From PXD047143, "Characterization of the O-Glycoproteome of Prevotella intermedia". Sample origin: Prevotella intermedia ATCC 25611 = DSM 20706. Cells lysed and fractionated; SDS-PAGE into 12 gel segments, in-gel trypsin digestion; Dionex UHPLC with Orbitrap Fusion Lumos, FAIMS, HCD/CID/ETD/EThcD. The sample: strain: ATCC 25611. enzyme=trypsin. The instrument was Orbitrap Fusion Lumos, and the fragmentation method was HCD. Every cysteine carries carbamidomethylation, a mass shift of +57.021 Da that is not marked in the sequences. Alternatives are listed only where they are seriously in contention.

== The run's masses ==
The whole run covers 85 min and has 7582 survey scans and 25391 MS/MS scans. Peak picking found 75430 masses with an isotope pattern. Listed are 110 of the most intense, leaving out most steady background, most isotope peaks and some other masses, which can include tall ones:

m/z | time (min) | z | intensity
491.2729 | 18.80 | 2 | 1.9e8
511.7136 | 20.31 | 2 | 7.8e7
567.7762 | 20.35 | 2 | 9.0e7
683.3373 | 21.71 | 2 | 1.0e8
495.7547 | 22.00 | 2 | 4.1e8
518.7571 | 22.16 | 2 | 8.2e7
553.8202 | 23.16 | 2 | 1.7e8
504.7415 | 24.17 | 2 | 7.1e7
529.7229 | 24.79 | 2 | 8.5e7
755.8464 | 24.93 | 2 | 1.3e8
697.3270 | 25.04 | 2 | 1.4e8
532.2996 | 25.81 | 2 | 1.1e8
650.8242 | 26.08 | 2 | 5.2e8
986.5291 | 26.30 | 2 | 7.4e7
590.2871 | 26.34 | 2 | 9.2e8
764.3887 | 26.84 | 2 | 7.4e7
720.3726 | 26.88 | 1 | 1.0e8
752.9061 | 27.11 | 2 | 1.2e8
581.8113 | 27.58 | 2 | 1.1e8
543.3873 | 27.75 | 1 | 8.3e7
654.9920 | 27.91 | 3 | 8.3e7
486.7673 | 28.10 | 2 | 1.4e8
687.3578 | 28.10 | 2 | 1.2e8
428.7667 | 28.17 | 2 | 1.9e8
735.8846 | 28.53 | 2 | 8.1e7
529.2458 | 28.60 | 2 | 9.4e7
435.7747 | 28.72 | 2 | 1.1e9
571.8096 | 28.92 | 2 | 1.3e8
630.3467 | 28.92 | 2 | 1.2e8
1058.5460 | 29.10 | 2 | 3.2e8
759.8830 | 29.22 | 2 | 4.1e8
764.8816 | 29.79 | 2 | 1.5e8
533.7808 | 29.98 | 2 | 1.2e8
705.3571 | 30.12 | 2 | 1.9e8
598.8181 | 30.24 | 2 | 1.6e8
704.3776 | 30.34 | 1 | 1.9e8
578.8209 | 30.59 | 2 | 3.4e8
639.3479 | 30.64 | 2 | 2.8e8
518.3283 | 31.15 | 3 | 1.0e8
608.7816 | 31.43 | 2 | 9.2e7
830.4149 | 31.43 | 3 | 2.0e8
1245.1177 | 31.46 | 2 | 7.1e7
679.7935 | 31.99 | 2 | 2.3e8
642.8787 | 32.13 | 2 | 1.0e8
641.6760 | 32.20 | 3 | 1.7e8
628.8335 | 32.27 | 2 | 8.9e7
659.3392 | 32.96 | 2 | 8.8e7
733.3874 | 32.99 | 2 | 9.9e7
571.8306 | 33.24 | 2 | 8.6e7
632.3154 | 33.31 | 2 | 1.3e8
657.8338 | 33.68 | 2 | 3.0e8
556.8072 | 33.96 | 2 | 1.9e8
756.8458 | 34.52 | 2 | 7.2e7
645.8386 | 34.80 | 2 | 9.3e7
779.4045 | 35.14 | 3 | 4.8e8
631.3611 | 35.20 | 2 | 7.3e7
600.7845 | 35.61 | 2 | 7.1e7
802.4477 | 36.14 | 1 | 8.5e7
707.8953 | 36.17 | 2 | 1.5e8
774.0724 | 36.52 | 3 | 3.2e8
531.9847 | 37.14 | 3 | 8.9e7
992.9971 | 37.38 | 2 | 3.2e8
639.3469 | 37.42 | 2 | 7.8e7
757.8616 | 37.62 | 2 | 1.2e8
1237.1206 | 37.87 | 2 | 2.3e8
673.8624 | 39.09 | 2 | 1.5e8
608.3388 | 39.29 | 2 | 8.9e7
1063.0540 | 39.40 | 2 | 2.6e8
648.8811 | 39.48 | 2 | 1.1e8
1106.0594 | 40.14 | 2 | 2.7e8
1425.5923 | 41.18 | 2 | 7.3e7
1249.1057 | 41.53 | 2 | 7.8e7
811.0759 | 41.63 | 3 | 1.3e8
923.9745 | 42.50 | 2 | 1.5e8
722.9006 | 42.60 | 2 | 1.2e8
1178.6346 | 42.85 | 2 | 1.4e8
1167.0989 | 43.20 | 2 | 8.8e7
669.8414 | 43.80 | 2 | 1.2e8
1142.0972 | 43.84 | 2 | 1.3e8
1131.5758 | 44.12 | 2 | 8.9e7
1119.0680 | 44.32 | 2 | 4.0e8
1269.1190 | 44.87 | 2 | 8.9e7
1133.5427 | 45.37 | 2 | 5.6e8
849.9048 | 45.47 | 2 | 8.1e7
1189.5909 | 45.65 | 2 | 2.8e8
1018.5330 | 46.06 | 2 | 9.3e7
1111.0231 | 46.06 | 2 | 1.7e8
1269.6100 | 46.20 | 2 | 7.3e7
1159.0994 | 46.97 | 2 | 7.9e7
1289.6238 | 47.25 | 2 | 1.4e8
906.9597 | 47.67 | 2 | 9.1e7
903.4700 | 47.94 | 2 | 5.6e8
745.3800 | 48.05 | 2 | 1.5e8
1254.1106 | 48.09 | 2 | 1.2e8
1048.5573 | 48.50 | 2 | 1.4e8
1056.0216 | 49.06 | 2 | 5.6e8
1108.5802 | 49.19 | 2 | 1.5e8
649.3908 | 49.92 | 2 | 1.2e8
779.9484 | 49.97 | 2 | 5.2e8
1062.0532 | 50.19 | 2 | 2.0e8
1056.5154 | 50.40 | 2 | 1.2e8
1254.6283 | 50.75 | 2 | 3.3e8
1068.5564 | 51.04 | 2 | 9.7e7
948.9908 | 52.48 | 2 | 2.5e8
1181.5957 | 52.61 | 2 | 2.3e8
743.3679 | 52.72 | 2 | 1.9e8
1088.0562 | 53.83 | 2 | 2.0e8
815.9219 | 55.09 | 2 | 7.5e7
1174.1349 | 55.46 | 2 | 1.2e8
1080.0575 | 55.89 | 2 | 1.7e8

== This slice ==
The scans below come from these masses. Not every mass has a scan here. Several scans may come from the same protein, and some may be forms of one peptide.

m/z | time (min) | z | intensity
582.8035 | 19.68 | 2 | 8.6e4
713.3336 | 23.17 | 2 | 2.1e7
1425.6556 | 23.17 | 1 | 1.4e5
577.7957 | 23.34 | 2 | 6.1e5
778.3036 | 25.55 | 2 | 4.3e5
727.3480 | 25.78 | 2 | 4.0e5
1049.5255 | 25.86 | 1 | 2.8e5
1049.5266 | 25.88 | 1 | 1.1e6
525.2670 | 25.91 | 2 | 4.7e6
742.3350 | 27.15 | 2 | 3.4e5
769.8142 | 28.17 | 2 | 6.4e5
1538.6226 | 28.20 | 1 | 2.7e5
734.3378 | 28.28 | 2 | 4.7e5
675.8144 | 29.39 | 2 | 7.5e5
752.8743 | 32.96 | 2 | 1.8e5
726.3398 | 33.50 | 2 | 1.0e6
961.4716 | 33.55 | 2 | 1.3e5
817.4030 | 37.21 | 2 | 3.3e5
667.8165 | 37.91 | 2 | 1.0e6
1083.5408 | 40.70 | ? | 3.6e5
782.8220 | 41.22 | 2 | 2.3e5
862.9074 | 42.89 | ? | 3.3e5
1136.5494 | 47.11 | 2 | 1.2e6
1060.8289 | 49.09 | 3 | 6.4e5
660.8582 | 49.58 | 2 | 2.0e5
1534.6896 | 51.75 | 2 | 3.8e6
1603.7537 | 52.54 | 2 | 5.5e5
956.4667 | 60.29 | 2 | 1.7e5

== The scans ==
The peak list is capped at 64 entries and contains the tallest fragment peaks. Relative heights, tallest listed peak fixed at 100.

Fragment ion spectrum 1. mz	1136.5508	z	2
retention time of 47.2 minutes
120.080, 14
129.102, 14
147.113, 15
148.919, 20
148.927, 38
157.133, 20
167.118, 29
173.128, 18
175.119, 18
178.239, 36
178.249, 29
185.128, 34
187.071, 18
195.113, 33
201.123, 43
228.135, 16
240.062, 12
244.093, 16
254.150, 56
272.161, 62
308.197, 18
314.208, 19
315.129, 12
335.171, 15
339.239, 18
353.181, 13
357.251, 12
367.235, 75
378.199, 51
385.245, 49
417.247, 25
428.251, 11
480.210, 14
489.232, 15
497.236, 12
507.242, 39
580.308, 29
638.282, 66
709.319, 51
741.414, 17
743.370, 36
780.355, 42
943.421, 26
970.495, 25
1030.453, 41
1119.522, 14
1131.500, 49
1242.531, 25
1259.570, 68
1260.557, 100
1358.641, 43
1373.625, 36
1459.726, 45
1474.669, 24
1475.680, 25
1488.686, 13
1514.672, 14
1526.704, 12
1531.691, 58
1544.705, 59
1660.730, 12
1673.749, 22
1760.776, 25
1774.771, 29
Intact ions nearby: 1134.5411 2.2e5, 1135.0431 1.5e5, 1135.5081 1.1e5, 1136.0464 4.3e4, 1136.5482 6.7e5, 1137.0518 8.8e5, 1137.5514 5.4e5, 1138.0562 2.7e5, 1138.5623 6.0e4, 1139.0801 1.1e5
Candidate peptides: {"AISLLNEGTIETSYAAMEGSSK": "99%"}
From: CARDB domain-containing protein (PIOMA14_I_1237, A0A0S3UJS1)
Annotated peaks:
ion	m/z
y1-H2O	129.102
y1	147.113
a2	157.133
b2-H2O	167.118
int(IS-CO)	173.128
b2	185.128
int(EG)	187.071
int(IS)	201.123
int(LN)	228.135
int(NE)	244.093
b3-H2O	254.150
b3	272.161
int(ISL)	314.208
a4	357.251
b4-H2O	367.235
y4	378.199
b4	385.245
int(SLLN)	428.251
y5-H2O	489.232
y5	507.242
y6	638.282
y7	709.319
b7	741.414
y8	780.355
y9	943.421
y10	1030.453
y11	1131.500
y12-H2O	1242.531
y13	1373.625
y14	1474.669
y14 M+1	1475.680
y15-NH3	1514.672
y15	1531.691
y16	1660.730
y17	1774.771

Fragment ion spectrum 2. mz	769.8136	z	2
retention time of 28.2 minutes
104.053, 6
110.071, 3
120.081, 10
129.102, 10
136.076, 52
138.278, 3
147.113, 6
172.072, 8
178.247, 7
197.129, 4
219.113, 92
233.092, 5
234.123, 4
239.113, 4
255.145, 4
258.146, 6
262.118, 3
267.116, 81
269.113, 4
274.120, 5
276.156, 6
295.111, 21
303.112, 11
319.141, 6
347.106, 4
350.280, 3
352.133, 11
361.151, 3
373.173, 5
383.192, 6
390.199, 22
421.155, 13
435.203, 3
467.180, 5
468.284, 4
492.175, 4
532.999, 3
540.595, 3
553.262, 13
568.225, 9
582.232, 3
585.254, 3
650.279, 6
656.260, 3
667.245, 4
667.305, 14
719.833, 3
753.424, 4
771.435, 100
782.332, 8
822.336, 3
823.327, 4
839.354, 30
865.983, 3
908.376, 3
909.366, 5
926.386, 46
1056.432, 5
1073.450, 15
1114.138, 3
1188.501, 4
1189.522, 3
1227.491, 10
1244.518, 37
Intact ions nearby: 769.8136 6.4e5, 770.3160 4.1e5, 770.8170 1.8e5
Candidate peptides: {"YMGNFSGDNYNEK": "99%"}
From: CARDB domain-containing protein (PIOMA14_I_1237, A0A0S3UJS1)
Annotated peaks:
ion	m/z
immonium M	104.053
immonium F	120.081
y1-H2O	129.102
immonium Y	136.076
y1	147.113
int(GN)	172.072
int(NF-CO)	234.123
y2-H2O	258.146
int(NF)	262.118
a2	267.116
y2	276.156
b2	295.111
int(MGN)	303.112
int(GNF)	319.141
b3	352.133
y3-NH3	373.173
y3	390.199
y4	553.262
y5-NH3	650.279
y5	667.305
y6	782.332
y7	839.354
y8-H2O	908.376
y8-NH3	909.366
y8	926.386
y9-NH3	1056.432
y9	1073.450
y11-NH3	1227.491
y11	1244.518

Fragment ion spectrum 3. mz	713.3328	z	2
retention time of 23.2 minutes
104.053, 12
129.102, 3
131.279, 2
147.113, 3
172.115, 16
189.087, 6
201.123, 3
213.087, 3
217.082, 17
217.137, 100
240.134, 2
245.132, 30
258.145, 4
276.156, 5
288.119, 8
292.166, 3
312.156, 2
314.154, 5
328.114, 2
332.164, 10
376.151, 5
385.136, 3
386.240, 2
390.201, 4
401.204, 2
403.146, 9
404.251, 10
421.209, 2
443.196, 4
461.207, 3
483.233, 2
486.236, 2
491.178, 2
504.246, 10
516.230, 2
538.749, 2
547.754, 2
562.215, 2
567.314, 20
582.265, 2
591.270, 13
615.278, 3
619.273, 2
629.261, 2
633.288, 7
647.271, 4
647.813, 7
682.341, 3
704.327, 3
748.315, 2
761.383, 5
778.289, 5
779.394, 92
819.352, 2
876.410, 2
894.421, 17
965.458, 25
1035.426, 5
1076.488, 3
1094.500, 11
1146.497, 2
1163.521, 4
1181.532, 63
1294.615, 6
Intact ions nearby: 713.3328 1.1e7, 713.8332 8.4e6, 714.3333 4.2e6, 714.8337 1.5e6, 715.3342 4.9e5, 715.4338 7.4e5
Candidate peptides: {"MLSEADPDYKEK": "99%"}
From: Glutathione peroxidase (CTI18_08585, A0A1P8JKS7)
Annotated peaks:
ion	m/z
immonium M	104.053
y1-H2O	129.102
y1	147.113
int(SE-CO)	189.087
int(LS)	201.123
int(DP)	213.087
int(SE)	217.082
a2	217.137
b2	245.132
y2-H2O	258.145
y2	276.156
int(SEA)	288.119
int(YK)	292.166
b3-H2O	314.154
int(DPD)	328.114
b3	332.164
int(PDY)	376.151
y3-H2O	386.240
y6++	390.201
int(LSEA)	401.204
int(SEAD)	403.146
y3	404.251
int(YKE)	421.209
b4-H2O	443.196
b4	461.207
y8++	483.233
int(DPDY)	491.178
int(PDYK)	504.246
y9-H2O++	538.749
y9++	547.754
y4	567.314
y10-H2O++	582.265
y10++	591.270
a6	619.273
b6-H2O	629.261
int(PDYKE)	633.288
b6	647.271
y11++	647.813
y5	682.341
precursor-H2O++	704.327
y6-H2O	761.383
y6	779.394
y7-H2O	876.410
y7	894.421
y8	965.458
y9-H2O	1076.488
y9	1094.500
y10-H2O	1163.521
y10	1181.532
y11	1294.615

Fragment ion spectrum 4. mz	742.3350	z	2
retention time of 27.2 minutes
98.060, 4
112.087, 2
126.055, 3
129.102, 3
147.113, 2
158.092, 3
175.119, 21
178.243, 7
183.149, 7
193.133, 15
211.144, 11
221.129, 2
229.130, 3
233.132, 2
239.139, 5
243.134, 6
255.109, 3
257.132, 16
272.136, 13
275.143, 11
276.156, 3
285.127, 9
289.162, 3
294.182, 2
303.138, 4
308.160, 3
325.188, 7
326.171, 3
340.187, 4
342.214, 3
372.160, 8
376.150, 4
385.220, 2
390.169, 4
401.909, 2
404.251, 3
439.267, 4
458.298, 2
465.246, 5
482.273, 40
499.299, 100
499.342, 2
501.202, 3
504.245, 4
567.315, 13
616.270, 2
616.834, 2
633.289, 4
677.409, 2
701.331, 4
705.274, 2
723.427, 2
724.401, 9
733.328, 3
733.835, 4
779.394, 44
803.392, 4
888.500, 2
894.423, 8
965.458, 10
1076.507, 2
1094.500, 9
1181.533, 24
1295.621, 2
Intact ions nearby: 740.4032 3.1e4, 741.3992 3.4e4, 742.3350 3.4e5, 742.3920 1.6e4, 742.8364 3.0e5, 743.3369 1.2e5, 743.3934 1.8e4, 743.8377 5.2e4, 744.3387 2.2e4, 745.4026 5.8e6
Against scan 3, the neutral mass is about 58.00 Da heavier. Recurring here: scan 3's y2, y3, y4, y6, y7, y8, y9 and y10. Moved by the same mass: scan 3's b2 to 303.138, b3 to 390.169, b6 to 705.274.
Candidate peptides: {"(+42.01)-M(+15.99)LSEADPDYKEK": "85%"}
From: Glutathione peroxidase (CTI18_08585, A0A1P8JKS7)
Annotated peaks:
ion	m/z
y1-H2O	129.102
y1	147.113
b2-CH4SO	239.139
a2	275.143
y2	276.156
b2-H2O	285.127
b2	303.138
b3-CH4SO	326.171
b3-H2O	372.160
int(PDY)	376.150
b3	390.169
y3	404.251
b4-H2O	501.202
int(PDYK)	504.245
y4	567.315
int(PDYKE)	633.289
b6	705.274
precursor-H2O++	733.328
precursor-H2O++ M+1	733.835
y6	779.394
y7	894.423
y8	965.458
y9	1094.500
y10	1181.533

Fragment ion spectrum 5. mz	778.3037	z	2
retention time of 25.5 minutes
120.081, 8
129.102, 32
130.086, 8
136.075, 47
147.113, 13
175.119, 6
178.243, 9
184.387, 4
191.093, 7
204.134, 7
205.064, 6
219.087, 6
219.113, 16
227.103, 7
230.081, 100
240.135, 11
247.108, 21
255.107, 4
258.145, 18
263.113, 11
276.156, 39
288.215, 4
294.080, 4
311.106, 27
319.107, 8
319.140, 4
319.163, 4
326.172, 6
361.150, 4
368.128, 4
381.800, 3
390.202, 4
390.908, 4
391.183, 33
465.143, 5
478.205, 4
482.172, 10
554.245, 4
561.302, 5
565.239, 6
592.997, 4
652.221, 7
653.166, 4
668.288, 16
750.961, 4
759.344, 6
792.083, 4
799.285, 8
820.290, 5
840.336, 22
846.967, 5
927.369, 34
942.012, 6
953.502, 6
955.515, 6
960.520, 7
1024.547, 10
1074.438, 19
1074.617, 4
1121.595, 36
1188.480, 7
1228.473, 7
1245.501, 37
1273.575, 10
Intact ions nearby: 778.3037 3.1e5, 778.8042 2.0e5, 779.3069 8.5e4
Candidate peptides: {"YM(+15.99)GNFSGDNYN(+0.98)EK": "99%"}
From: CARDB domain-containing protein (PIOMA14_I_1237, A0A0S3UJS1)
Annotated peaks:
ion	m/z
immonium F	120.081
y1-H2O	129.102
y1-NH3	130.086
immonium Y	136.075
y1	147.113
int(M(+15.99)G)	205.064
b2-CH4SO	247.108
y2-H2O	258.145
y2	276.156
b2	311.106
int(M(+15.99)GN)	319.107
int(GNF)	319.140
b3	368.128
y3	391.183
b4-NH3	465.143
b4	482.172
y4	554.245
b5-CH4SO	565.239
y5	668.288
y7	840.336
y8	927.369
y9	1074.438
y10	1188.480
y11-NH3	1228.473
y11	1245.501

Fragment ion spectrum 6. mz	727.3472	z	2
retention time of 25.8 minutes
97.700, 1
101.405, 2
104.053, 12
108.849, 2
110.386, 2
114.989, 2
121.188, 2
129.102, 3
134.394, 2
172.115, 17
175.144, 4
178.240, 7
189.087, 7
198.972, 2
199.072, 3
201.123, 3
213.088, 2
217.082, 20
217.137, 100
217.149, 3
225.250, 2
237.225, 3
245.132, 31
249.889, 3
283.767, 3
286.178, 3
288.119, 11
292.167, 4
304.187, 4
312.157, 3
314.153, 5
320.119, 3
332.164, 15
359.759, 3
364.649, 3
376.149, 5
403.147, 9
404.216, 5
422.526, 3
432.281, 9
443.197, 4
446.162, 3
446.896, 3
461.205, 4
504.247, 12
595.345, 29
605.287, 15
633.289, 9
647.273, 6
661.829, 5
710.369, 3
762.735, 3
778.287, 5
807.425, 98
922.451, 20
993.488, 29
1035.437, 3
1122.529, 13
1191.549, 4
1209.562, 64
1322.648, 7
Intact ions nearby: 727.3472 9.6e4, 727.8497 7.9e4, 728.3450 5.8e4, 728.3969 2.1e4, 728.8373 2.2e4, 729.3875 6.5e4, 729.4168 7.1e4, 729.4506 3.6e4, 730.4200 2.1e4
Against scan 3, the neutral mass is about 28.03 Da heavier. Recurring here: scan 3's b2, b3, b4 and b6. Shifted by that mass: that scan's y2 to 304.187, y3 to 432.281, y4 to 595.345, y5 to 710.369, y6 to 807.425.
Candidate peptides: {"MLSEADPDYKE(+14.02)K(+14.02)": "60%", "MLSEADPDYK(+14.02)E(+14.02)K": "25%"}
From: Glutathione peroxidase (CTI18_08585, A0A1P8JKS7)
Annotated peaks, assuming the first:
ion	m/z
immonium M	104.053
int(SE-CO)	189.087
int(SE-H2O)	199.072
int(LS)	201.123
int(DP)	213.088
int(SE)	217.082
a2	217.137
b2	245.132
y2-H2O	286.178
int(SEA)	288.119
int(YK)	292.167
y2	304.187
b3-H2O	314.153
b3	332.164
int(PDY)	376.149
int(SEAD)	403.147
y6++	404.216
y3	432.281
b4-H2O	443.197
b4	461.205
int(PDYK)	504.247
y4	595.345
y10++	605.287
b6	647.273
y11++	661.829
y5	710.369
y6	807.425
y7	922.451
y8	993.488
y9	1122.529
y10-H2O	1191.549
y10	1209.562
y11	1322.648

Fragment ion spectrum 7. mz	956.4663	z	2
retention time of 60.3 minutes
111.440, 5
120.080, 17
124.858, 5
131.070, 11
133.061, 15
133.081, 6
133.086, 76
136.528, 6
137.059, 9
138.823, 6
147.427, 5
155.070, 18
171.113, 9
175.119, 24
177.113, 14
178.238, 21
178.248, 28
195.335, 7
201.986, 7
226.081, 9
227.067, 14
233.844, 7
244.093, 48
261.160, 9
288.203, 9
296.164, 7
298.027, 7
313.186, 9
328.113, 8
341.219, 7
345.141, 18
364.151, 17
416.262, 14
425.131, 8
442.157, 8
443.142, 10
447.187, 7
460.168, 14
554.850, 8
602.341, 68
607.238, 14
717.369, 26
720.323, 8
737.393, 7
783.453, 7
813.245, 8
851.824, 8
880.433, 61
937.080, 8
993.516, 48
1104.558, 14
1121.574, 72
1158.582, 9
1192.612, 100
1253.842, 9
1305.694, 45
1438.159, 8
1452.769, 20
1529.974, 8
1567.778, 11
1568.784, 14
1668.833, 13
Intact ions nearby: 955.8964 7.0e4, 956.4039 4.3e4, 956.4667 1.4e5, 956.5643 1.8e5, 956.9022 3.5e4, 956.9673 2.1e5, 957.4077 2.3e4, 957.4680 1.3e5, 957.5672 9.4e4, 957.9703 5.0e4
Candidate peptides: {"DQTDFLAQIYDWQLR": "99%"}
From: tRNA-uridine 2-sulfurtransferase (mnmA, A0A2M8M824)
Annotated peaks:
ion	m/z
immonium F	120.080
y1	175.119
b2-H2O	226.081
b2-NH3	227.067
b2	244.093
int(FL)	261.160
y2	288.203
int(LAQ)	313.186
b3-NH3	328.113
b3	345.141
int(TDF)	364.151
y3	416.262
b4-H2O	442.157
b4-NH3	443.142
b4	460.168
y4	602.341
b5	607.238
y5	717.369
b6	720.323
y6	880.433
y7	993.516
y8-NH3	1104.558
y8	1121.574
y9	1192.612
y10	1305.694
y11	1452.769
y12	1567.778
y12 M+1	1568.784
y13	1668.833

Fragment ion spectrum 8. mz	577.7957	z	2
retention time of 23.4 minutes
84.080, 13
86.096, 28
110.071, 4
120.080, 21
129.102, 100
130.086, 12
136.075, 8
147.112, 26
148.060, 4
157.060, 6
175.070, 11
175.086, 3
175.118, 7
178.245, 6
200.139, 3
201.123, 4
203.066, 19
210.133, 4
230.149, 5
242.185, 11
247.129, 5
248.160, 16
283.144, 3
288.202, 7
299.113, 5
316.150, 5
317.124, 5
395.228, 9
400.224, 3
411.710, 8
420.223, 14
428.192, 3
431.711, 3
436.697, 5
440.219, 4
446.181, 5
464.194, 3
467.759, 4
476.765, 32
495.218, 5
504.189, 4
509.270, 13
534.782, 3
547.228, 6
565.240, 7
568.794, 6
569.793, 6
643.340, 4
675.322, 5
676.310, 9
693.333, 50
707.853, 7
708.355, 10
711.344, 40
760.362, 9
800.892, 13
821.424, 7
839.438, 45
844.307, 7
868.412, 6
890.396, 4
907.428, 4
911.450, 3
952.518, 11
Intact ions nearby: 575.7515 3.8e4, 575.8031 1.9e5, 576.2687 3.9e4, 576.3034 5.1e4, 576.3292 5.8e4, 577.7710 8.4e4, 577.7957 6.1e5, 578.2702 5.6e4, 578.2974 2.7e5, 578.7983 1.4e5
Candidate peptides: {"SDIKW(+15.99)NFTK": "90%"}
From: Glutathione peroxidase (CTI18_08585, A0A1P8JKS7)
Annotated peaks:
ion	m/z
immonium K-NH3	84.080
immonium L/I	86.096
immonium F	120.080
y1-H2O	129.102
y1-NH3	130.086
y1	147.112
a2	175.070
b2	203.066
y2-H2O	230.149
int(IK)	242.185
y2	248.160
b3	316.150
int(W(+15.99)N)	317.124
y3	395.228
y6-NH3++	411.710
y6++	420.223
int(W(+15.99)NF)	464.194
y7-H2O++	467.759
y7++	476.765
y4	509.270
int(W(+15.99)NFT)	565.240
precursor-H2O++	568.794
y5-H2O	693.333
y5	711.344
b6	760.362
y6-H2O	821.424
y6	839.438
b7-NH3	890.396
b7	907.428
y7	952.518

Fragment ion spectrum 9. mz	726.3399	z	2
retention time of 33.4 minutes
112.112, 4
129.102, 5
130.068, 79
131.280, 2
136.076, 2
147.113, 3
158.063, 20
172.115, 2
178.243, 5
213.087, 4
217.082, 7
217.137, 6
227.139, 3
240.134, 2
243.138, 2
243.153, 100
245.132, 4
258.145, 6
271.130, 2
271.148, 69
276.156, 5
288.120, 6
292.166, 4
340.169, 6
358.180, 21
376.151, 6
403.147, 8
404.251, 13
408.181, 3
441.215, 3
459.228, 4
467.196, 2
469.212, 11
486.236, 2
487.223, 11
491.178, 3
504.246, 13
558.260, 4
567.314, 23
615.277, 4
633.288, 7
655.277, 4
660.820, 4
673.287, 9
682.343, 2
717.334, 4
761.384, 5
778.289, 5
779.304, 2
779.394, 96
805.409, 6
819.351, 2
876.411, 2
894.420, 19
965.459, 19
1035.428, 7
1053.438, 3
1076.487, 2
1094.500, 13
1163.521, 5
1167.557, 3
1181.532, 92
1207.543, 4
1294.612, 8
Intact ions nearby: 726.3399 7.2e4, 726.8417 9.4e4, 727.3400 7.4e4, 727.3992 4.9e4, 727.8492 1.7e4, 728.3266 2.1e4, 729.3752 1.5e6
Relative to scan 3, the neutral mass is about 26.01 Da heavier. Shared peaks include that scan's y4, y5, y6, y7, y8, y9, y10 and y11. Moved by the same mass: scan 3's b2 to 271.148, b3 to 358.180, b4 to 487.223, b6 to 673.287.
Candidate peptides: {"(+26.02)-MLSEADPDYKEK": "80%"}
From: Glutathione peroxidase (CTI18_08585, A0A1P8JKS7), if the peptide is right
Annotated peaks:
ion	m/z
y1-H2O	129.102
a1	130.068
immonium Y	136.076
y1	147.113
b1	158.063
int(DP)	213.087
int(SE)	217.082
a2	243.153
y2-H2O	258.145
b2	271.148
y2	276.156
int(SEA)	288.120
int(YK)	292.166
b3-H2O	340.169
b3	358.180
int(PDY)	376.151
int(SEAD)	403.147
y3	404.251
a4	459.228
b4-H2O	469.212
b4	487.223
int(DPDY)	491.178
int(PDYK)	504.246
b5	558.260
y4	567.314
int(PDYKE)	633.288
b6-H2O	655.277
b6	673.287
y5	682.343
precursor-H2O++	717.334
y6-H2O	761.384
y6	779.394
y7-H2O	876.411
y7	894.420
y8	965.459
y9-H2O	1076.487
y9	1094.500
y10-H2O	1163.521
y10	1181.532
y11	1294.612

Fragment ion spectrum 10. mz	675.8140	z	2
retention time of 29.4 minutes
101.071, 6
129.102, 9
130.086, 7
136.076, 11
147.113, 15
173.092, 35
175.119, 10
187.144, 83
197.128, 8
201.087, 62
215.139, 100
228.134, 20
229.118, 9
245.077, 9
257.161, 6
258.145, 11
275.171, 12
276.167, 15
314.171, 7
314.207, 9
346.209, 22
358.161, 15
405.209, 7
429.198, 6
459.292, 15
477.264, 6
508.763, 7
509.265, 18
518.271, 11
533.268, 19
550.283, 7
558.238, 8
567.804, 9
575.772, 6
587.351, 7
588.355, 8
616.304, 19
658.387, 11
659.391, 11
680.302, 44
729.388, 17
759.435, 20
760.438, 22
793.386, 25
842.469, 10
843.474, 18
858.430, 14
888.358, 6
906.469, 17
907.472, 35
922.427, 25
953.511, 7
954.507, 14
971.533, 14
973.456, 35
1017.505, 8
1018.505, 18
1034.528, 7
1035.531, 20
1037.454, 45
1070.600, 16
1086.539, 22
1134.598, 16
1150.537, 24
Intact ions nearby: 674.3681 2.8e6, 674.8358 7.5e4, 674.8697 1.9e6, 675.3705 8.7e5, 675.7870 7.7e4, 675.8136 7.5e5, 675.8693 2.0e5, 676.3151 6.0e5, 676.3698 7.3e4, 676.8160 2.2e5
Candidate peptides: {"AELDEIM(+15.99)QETR": "99%"}
From: C4-type zinc ribbon domain-containing protein (CTM62_03245, A0A2D3L5U3)
Annotated peaks:
ion	m/z
immonium Q	101.071
a2	173.092
y1	175.119
b2	201.087
y2	276.167
b3	314.171
int(ELD)	358.161
y3	405.209
b4	429.198
y4	533.268
b5	558.238
y9++	575.772
y5-CH4SO	616.304
y5	680.302
y6-CH4SO	729.388
y6	793.386
y7-CH4SO	858.430
y7	922.427
y8-CH4SO	973.456
y8	1037.454
y9-CH4SO	1086.539
y9	1150.537
Probable second peptide in the scan: TLVQM(+15.99)TAQLAQK, charge 2, m/z 674.37; its peaks: y1 147.113, b2 215.139, y2 275.171, b3 314.207, y3 346.209, y4 459.292, y5 587.351, y6 658.387, y7 759.435, y8 906.469, y9 1034.528

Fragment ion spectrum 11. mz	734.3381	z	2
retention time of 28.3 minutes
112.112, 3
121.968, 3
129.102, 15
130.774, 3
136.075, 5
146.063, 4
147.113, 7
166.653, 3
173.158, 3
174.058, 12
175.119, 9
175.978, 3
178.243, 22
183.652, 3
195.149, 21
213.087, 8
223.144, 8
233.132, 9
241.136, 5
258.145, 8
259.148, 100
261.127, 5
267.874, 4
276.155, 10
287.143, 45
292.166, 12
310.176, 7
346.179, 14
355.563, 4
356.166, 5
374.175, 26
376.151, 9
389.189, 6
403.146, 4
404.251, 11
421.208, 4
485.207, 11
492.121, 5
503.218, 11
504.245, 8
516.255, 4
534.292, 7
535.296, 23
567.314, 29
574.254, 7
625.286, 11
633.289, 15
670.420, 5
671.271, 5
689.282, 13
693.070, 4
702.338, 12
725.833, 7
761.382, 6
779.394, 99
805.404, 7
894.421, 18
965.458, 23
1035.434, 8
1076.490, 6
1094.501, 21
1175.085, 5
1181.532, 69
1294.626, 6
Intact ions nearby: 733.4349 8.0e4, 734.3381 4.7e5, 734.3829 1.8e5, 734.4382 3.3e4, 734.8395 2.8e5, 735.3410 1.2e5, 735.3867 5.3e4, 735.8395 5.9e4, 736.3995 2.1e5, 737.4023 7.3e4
Compared with scan 4, the neutral mass is about 15.99 Da lighter. Recurring here: scan 4's y2, y3, y4, y6, y7, y8, y9 and y10. Moved by the same mass: that scan's b2 to 287.143, b3 to 374.175, b6 to 689.282.
Candidate peptides: {"(+26.02)-M(+15.99)LSEADPDYKEK": "90%"}
From: Glutathione peroxidase (CTI18_08585, A0A1P8JKS7)
Annotated peaks:
ion	m/z
y1-H2O	129.102
immonium Y	136.075
a1	146.063
y1	147.113
b1	174.058
int(DP)	213.087
b2-CH4SO	223.144
y2-H2O	258.145
a2	259.148
y2	276.155
b2	287.143
int(YK)	292.166
b3-CH4SO	310.176
a3	346.179
b3-H2O	356.166
b3	374.175
int(PDY)	376.151
int(SEAD)	403.146
y3	404.251
int(YKE)	421.208
b4-H2O	485.207
b4	503.218
int(PDYK)	504.245
y4	567.314
b5	574.254
b6-CH4SO	625.286
int(PDYKE)	633.289
b6-H2O	671.271
b6	689.282
precursor-CH4SO++	702.338
y6-H2O	761.382
y6	779.394
y7	894.421
y8	965.458
y9-H2O	1076.490
y9	1094.501
y10	1181.532
y11	1294.626

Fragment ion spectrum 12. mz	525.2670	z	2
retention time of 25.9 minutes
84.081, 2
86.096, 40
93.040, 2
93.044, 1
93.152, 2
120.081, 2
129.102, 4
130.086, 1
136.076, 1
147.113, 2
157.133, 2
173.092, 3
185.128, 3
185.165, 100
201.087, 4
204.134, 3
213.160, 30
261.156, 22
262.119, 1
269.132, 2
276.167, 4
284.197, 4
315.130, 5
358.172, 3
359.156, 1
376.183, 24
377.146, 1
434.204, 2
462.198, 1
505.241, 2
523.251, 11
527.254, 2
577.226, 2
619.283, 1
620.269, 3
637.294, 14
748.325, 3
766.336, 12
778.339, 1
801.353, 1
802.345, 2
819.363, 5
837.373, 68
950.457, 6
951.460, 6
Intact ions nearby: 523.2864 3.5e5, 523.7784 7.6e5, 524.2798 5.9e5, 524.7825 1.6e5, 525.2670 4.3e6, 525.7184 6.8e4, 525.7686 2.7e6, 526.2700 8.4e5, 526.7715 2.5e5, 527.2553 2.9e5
Candidate peptides: {"VIAENFDGGK": "99%"}
From: a variant or close relative of CARDB domain-containing protein (PIOMA14_I_1237, A0A0S3UJS1)
Annotated peaks:
ion	m/z
immonium K-NH3	84.081
immonium L/I	86.096
immonium F	120.081
y1-H2O	129.102
y1-NH3	130.086
y1	147.113
int(IA-CO)	157.133
int(AE-CO)	173.092
int(IA)	185.128
a2	185.165
int(AE)	201.087
y2	204.134
b2	213.160
y3	261.156
int(NF)	262.119
b3	284.197
int(AEN)	315.130
y4-H2O	358.172
y4-NH3	359.156
y4	376.183
int(NFD)	377.146
int(AENF)	462.198
y5-H2O	505.241
y5	523.251
y6-H2O	619.283
y6-NH3	620.269
y6	637.294
y7-H2O	748.325
y7	766.336
y8-H2O	819.363
y8	837.373
y9	950.457
y9 M+1	951.460

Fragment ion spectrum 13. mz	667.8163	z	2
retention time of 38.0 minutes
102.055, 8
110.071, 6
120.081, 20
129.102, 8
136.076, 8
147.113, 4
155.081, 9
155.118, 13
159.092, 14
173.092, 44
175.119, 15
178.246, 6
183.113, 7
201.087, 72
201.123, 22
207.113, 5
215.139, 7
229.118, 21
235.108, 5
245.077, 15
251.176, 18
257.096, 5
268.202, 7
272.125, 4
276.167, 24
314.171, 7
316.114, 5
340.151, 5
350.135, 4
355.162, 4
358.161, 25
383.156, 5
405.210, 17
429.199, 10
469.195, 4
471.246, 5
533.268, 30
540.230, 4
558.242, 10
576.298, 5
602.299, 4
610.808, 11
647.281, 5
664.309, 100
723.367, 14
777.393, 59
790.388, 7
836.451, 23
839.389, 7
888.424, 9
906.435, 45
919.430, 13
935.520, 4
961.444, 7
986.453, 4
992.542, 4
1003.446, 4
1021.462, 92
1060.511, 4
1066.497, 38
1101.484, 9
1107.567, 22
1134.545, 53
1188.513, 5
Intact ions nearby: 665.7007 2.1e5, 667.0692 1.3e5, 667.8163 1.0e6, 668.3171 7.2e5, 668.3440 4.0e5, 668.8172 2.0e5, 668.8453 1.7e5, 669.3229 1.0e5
Against scan 10, this peptide measures about 16.00 Da lighter. Recurring here: scan 10's b2, b3, b4, b5, y1, y2, y3 and y4. Moved by the same mass: scan 10's y5 to 664.309, y6 to 777.393, y7 to 906.435, y8 to 1021.462, y9 to 1134.545.
Candidate peptides: {"AELDEIMQETR": "99%"}
From: C4-type zinc ribbon domain-containing protein (CTM62_03245, A0A2D3L5U3)
Annotated peaks:
ion	m/z
immonium E	102.055
a2	173.092
y1	175.119
b2	201.087
int(DE)	245.077
y2	276.167
b3	314.171
int(ELD-H2O)	340.151
int(ELD)	358.161
y3	405.210
b4	429.199
int(LDEI)	471.246
y4	533.268
b5-H2O	540.230
b5	558.242
y5-NH3	647.281
y5	664.309
y6	777.393
y7-H2O	888.424
y7	906.435
y8-H2O	1003.446
y8	1021.462
y9	1134.545
Probable second peptide in the scan: VEDGVLFNDVTK, charge 2, m/z 668.34; its peaks: y1 147.113, b2 229.118, y5 576.298, y6 723.367, y7 836.451, y8 935.520, y9 992.542, y10 1107.567

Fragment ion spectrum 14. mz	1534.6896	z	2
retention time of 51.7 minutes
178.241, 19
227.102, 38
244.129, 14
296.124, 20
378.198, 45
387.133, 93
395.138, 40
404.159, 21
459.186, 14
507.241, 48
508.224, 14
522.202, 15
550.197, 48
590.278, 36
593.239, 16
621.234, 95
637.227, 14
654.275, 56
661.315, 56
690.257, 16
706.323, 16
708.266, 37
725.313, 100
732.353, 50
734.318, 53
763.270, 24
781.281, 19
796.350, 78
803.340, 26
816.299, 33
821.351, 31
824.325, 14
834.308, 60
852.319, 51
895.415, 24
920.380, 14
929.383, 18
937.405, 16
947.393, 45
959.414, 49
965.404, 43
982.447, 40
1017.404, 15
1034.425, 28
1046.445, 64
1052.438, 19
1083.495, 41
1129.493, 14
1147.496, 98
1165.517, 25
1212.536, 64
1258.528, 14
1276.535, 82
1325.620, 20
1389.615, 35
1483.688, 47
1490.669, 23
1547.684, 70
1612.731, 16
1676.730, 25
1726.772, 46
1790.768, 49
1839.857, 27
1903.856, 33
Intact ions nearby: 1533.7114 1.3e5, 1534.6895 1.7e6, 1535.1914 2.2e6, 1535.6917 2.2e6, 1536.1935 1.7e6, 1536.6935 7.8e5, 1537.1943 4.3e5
Candidate peptides: {"GSSPECYAISLLNEGTIETSYAAM(+15.99)EGSSK": "99%"}
From: CARDB domain-containing protein (PIOMA14_I_1237, A0A0S3UJS1)
Annotated peaks:
ion	m/z
int(PE)	227.102
y4	378.198
int(PEC)	387.133
int(CYA)	395.138
y5	507.241
int(CYAI)	508.224
int(PECY)	550.197
y6-CH4SO	590.278
int(PECYA)	621.234
y6	654.275
y7-CH4SO	661.315
y7	725.313
y8-CH4SO	732.353
int(PECYAI)	734.318
b7-H2O	763.270
b7	781.281
y8	796.350
a8	824.325
b8-H2O	834.308
b8	852.319
y9-CH4SO	895.415
a9	937.405
b9-H2O	947.393
y9	959.414
b9	965.404
y10-CH4SO	982.447
b10-H2O	1034.425
y10	1046.445
b10	1052.438
y11-CH4SO	1083.495
y11	1147.496
b11	1165.517
y12-CH4SO	1212.536
y12-H2O	1258.528
y12	1276.535
y13-CH4SO	1325.620
y13	1389.615
y15-CH4SO	1483.688
y14	1490.669
y15	1547.684
y16-CH4SO	1612.731
y16	1676.730
y17-CH4SO	1726.772
y17	1790.768
y18-CH4SO	1839.857
y18	1903.856

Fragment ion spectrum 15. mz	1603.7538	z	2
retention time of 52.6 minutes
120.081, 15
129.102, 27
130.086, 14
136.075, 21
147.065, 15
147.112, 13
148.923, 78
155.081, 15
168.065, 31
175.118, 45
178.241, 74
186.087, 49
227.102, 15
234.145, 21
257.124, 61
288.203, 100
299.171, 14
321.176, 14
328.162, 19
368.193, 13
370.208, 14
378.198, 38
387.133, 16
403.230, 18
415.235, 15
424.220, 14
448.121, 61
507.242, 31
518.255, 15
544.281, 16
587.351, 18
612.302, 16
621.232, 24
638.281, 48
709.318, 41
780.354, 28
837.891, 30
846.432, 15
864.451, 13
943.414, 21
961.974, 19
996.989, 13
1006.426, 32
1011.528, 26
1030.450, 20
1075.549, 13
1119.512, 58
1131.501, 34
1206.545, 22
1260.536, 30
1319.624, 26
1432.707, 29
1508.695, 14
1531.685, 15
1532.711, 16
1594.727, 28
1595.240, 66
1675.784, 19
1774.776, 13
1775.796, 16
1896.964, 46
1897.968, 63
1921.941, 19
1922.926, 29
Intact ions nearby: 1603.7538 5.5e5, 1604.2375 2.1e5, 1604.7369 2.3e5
Candidate peptides: unidentified

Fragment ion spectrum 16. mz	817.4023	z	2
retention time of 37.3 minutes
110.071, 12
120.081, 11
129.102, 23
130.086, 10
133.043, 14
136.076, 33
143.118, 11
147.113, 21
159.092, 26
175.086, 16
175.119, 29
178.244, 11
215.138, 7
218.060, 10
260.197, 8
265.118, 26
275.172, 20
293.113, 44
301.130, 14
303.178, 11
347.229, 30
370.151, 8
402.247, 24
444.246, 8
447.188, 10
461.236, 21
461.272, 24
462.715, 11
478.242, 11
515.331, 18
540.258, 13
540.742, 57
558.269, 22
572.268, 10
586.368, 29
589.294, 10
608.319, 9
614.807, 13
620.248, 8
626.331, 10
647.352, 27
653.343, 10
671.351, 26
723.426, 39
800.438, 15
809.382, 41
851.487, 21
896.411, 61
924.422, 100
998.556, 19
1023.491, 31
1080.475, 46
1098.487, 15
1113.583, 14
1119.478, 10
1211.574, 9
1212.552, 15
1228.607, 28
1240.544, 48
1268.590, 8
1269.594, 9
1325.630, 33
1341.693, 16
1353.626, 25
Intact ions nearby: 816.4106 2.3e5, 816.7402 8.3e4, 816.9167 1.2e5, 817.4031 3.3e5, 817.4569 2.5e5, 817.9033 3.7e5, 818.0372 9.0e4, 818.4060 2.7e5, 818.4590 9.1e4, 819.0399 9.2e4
Candidate peptides: {"YEIDDFQHAIVQR": "99%"}
From: C4-type zinc ribbon domain-containing protein (CTM62_03245, A0A2D3L5U3)
Annotated peaks:
ion	m/z
immonium H	110.071
immonium F	120.081
immonium Y	136.076
y1	175.119
a2	265.118
b2	293.113
y2	303.178
y3	402.247
y4	515.331
y5	586.368
y10++	614.807
y11++	671.351
y6	723.426
y7	851.487
y8	998.556
y9	1113.583
b9	1119.478
y10-NH3	1211.574
y10	1228.607
y11	1341.693

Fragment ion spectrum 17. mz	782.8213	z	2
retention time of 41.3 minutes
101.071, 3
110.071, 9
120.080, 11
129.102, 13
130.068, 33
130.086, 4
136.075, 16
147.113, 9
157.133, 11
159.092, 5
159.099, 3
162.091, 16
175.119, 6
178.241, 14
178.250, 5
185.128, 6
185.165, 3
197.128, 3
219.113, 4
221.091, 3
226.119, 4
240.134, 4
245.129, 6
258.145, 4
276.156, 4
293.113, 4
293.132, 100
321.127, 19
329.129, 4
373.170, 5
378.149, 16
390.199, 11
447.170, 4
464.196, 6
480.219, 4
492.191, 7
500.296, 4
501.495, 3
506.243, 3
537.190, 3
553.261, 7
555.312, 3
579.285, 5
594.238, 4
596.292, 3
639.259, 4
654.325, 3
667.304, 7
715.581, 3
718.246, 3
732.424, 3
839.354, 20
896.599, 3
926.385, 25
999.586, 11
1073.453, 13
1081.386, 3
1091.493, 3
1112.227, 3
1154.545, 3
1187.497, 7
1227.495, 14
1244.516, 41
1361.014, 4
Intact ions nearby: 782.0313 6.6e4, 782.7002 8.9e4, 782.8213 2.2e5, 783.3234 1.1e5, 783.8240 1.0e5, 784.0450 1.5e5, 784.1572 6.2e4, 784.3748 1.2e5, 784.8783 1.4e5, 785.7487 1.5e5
Against scan 2, the neutral mass is about 26.02 Da heavier. The peaks in common include that scan's y2, y3, y4, y5, y7, y8, y9 and y11. Moved by the same mass: that scan's b2 to 321.127, b3 to 378.149.
Candidate peptides: {"(+26.02)-YMGNFSGDNYNEK": "80%"}
From: CARDB domain-containing protein (PIOMA14_I_1237, A0A0S3UJS1), if the peptide is right
Annotated peaks:
ion	m/z
immonium F	120.080
y1-H2O	129.102
y1-NH3	130.086
immonium Y	136.075
y1	147.113
a1	162.091
y2-H2O	258.145
y2	276.156
a2	293.132
b2	321.127
y3-NH3	373.170
b3	378.149
y3	390.199
a4	464.196
b4	492.191
y4	553.261
b5	639.259
y5	667.304
y7	839.354
y8	926.385
y9	1073.453
y10	1187.497
y11-NH3	1227.495
y11	1244.516

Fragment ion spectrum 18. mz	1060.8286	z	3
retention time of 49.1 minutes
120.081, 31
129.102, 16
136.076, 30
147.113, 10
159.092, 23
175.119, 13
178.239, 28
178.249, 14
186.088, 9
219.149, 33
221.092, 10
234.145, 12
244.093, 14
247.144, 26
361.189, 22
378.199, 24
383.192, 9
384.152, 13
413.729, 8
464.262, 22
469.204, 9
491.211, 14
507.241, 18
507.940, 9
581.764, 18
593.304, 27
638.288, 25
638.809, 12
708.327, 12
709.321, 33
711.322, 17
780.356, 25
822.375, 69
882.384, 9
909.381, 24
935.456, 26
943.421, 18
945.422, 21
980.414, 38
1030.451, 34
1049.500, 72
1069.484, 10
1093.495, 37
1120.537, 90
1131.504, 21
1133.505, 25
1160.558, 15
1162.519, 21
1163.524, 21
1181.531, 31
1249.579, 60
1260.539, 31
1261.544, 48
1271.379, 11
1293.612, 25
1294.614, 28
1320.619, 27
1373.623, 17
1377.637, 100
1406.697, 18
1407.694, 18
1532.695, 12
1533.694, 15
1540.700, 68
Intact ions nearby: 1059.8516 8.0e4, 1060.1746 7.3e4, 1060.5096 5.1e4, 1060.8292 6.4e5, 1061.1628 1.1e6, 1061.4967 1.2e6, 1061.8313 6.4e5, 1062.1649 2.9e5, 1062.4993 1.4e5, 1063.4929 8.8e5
Relative to scan 1, this peptide measures about 908.38 Da heavier. The peaks in common include scan 1's y5, y6, y7, y8, y9, y10, y11 and y13. Shifted by that mass: scan 1's b2 to 1093.495 (b10 here), b4 to 1293.612 (b12 here).
Candidate peptides: {"KGSSPECYAISLLNEGTIETSYAAMEGSSK": "99%"}
From: CARDB domain-containing protein (PIOMA14_I_1237, A0A0S3UJS1)
Annotated peaks:
ion	m/z
y1-H2O	129.102
immonium Y	136.076
y1	147.113
y2	234.145
y4	378.199
y5	507.241
b11-H2O++	581.764
y6	638.288
y7	709.321
y8	780.356
b8	909.381
y9	943.421
b9	980.414
y10	1030.451
b10	1093.495
y11	1131.504
b11-H2O	1162.519
b11-H2O M+1	1163.524
y12	1260.539
b12	1293.612
b12 M+1	1294.614
y13	1373.623
b13	1406.697
b13 M+1	1407.694

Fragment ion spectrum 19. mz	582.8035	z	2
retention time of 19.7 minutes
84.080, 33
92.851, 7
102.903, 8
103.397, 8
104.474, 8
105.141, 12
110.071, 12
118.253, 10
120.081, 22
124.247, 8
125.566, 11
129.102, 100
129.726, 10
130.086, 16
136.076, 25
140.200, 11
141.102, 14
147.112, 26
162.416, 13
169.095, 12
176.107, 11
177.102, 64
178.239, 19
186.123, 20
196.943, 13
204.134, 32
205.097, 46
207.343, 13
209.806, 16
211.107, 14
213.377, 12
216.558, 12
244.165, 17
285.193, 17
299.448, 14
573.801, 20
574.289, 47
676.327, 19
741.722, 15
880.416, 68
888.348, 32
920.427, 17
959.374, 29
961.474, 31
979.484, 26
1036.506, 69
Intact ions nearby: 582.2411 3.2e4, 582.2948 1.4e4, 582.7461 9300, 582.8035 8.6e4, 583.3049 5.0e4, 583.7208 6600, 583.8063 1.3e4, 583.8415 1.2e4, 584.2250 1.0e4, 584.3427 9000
Candidate peptides: {"KGVGFTQNEGK": "99%"}
From: CARDB domain-containing protein (PIOMA14_I_1237, A0A0S3UJS1)
Annotated peaks:
ion	m/z
immonium K-NH3	84.080
immonium F	120.081
y1-H2O	129.102
y1-NH3	130.086
y1	147.112
b2-NH3	169.095
int(GF-CO)	177.102
b2	186.123
y2	204.134
int(GF)	205.097
b3	285.193
precursor-H2O++	573.801
precursor-NH3++	574.289
y6	676.327
y8	880.416
b9	961.474
y9	979.484
y10	1036.506

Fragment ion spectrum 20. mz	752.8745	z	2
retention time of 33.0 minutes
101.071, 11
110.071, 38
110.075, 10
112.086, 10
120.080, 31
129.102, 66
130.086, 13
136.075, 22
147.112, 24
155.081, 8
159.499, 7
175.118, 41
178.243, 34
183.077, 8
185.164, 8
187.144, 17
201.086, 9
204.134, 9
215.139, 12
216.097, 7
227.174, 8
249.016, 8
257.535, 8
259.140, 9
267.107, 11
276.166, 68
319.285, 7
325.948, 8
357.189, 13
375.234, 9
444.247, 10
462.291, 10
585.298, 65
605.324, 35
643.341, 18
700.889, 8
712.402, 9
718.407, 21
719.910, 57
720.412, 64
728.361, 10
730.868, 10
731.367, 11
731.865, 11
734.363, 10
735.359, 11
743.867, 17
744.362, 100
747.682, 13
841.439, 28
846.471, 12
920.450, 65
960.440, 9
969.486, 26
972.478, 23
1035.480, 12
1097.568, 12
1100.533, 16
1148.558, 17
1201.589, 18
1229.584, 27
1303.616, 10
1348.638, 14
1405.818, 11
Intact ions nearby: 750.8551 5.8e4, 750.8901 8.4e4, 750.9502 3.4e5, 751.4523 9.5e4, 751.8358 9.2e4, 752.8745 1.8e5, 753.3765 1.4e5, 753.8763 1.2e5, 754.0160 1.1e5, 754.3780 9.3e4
Relative to scan 13, this peptide measures about 170.12 Da heavier. Shared peaks include scan 13's y1 and y2. Moved by the same mass: scan 13's b5 to 728.361 (b6 here).
Candidate peptides: {"RAELDE(+14.02)IMQETR": "90%"}
From: C4-type zinc ribbon domain-containing protein (CTM62_03245, A0A2D3L5U3)
Annotated peaks:
ion	m/z
immonium Q	101.071
immonium R-NH3	112.086
y1	175.118
y2-NH3	259.140
y2	276.166
b3	357.189
b5	585.298
b6	728.361
precursor-H2O++	743.867
precursor-NH3++	744.362
b7	841.439
y7	920.450
b8	972.478
y8	1035.480
b9	1100.533
y9	1148.558
a10	1201.589
b10	1229.584
y11	1348.638

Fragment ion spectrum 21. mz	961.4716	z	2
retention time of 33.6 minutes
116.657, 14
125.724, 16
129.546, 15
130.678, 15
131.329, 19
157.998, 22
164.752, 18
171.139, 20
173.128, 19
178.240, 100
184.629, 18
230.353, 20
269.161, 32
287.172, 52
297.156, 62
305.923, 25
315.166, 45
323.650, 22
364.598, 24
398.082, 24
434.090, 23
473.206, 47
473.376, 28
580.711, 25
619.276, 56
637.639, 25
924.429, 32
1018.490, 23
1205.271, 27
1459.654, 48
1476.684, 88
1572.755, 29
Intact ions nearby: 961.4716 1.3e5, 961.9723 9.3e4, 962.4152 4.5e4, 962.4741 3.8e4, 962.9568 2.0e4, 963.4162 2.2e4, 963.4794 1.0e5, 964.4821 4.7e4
Candidate peptides: no peptide assigned

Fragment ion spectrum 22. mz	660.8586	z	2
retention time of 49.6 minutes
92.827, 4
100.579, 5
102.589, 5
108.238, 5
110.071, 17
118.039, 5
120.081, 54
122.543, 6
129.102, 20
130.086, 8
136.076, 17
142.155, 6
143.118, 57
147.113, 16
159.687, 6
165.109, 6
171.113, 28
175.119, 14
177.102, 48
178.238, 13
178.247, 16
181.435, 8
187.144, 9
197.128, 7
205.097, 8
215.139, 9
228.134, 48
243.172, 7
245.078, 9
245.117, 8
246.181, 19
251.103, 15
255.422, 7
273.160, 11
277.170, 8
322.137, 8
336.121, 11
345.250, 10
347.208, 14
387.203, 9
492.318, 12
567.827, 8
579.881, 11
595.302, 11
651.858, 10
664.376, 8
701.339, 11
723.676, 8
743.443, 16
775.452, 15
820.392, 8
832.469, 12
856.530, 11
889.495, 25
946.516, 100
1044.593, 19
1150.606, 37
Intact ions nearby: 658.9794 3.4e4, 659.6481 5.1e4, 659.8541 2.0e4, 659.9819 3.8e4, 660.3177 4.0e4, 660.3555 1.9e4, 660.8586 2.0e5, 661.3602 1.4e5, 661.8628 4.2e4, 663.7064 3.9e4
Candidate peptides: {"GLGFGGGPWFVVK": "99%"}
From: tRNA-uridine 2-sulfurtransferase (mnmA, A0A2M8M824)
Annotated peaks:
ion	m/z
immonium F	120.081
y1-H2O	129.102
y1-NH3	130.086
a2	143.118
y1	147.113
b2	171.113
int(GF-CO)	177.102
int(GF)	205.097
b3	228.134
y2	246.181
y3	345.250
y4	492.318
precursor-H2O++	651.858
y6	775.452
y7	832.469
y8	889.495
y9	946.516
y11	1150.606

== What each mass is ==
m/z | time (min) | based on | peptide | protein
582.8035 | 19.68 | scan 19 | KGVGFTQNEGK | CARDB domain-containing protein (A0A0S3UJS1)
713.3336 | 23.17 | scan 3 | MLSEADPDYKEK | Glutathione peroxidase (A0A1P8JKS7)
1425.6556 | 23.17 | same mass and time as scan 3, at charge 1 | MLSEADPDYKEK | Glutathione peroxidase (A0A1P8JKS7)
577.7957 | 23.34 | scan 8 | SDIKW(+15.99)NFTK | Glutathione peroxidase (A0A1P8JKS7)
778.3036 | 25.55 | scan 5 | YM(+15.99)GNFSGDNYN(+0.98)EK | CARDB domain-containing protein (A0A0S3UJS1)
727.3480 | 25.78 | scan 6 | MLSEADPDYKE(+14.02)K(+14.02) (site uncertain) | Glutathione peroxidase (A0A1P8JKS7)
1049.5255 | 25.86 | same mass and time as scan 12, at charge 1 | VIAENFDGGK | a variant or close relative of CARDB domain-containing protein (A0A0S3UJS1)
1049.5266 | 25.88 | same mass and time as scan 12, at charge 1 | VIAENFDGGK | a variant or close relative of CARDB domain-containing protein (A0A0S3UJS1)
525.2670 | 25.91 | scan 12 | VIAENFDGGK | a variant or close relative of CARDB domain-containing protein (A0A0S3UJS1)
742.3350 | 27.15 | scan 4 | (+42.01)-M(+15.99)LSEADPDYKEK | Glutathione peroxidase (A0A1P8JKS7)
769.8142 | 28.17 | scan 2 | YMGNFSGDNYNEK | CARDB domain-containing protein (A0A0S3UJS1)
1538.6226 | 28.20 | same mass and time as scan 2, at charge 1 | YMGNFSGDNYNEK | CARDB domain-containing protein (A0A0S3UJS1)
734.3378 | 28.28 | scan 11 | (+26.02)-M(+15.99)LSEADPDYKEK | Glutathione peroxidase (A0A1P8JKS7)
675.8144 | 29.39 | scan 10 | AELDEIM(+15.99)QETR | C4-type zinc ribbon domain-containing protein (A0A2D3L5U3)
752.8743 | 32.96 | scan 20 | RAELDE(+14.02)IMQETR | C4-type zinc ribbon domain-containing protein (A0A2D3L5U3)
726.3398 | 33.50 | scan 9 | (+26.02)-MLSEADPDYKEK (uncertain) | Glutathione peroxidase (A0A1P8JKS7), if the peptide is right
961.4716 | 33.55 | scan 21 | unknown | -
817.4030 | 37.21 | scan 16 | YEIDDFQHAIVQR | C4-type zinc ribbon domain-containing protein (A0A2D3L5U3)
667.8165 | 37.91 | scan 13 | AELDEIMQETR | C4-type zinc ribbon domain-containing protein (A0A2D3L5U3)
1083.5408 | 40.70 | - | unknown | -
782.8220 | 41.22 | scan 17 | (+26.02)-YMGNFSGDNYNEK (uncertain) | CARDB domain-containing protein (A0A0S3UJS1), if the peptide is right
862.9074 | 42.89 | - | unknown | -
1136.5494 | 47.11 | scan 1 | AISLLNEGTIETSYAAMEGSSK | CARDB domain-containing protein (A0A0S3UJS1)
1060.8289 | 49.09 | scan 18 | KGSSPECYAISLLNEGTIETSYAAMEGSSK | CARDB domain-containing protein (A0A0S3UJS1)
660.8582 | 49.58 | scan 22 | GLGFGGGPWFVVK | mnmA
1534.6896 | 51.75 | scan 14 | GSSPECYAISLLNEGTIETSYAAM(+15.99)EGSSK | CARDB domain-containing protein (A0A0S3UJS1)
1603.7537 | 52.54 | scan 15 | unknown | -
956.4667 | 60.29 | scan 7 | DQTDFLAQIYDWQLR | mnmA

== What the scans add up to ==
- Scans 1, 2, 5, 12, 14, 18 and 19: 6 peptides of CARDB domain-containing protein (PIOMA14_I_1237, A0A0S3UJS1) or of its close relatives. Scan 17 may belong here too.
- Scans 3, 4, 6, 8 and 11: 2 peptides of Glutathione peroxidase (CTI18_08585, A0A1P8JKS7). These scans cover residues 132-152 of its 184 residues. Scan 9 may belong here too.
- Scans 7 and 22: 2 peptides of tRNA-uridine 2-sulfurtransferase (mnmA, A0A2M8M824). These scans cover residues 151-165 and 247-259 of its 376 residues.
- Scans 10, 13, 16 and 20: 3 peptides of C4-type zinc ribbon domain-containing protein (CTM62_03245, A0A2D3L5U3). These scans cover residues 61-73 and 153-164 of its 273 residues.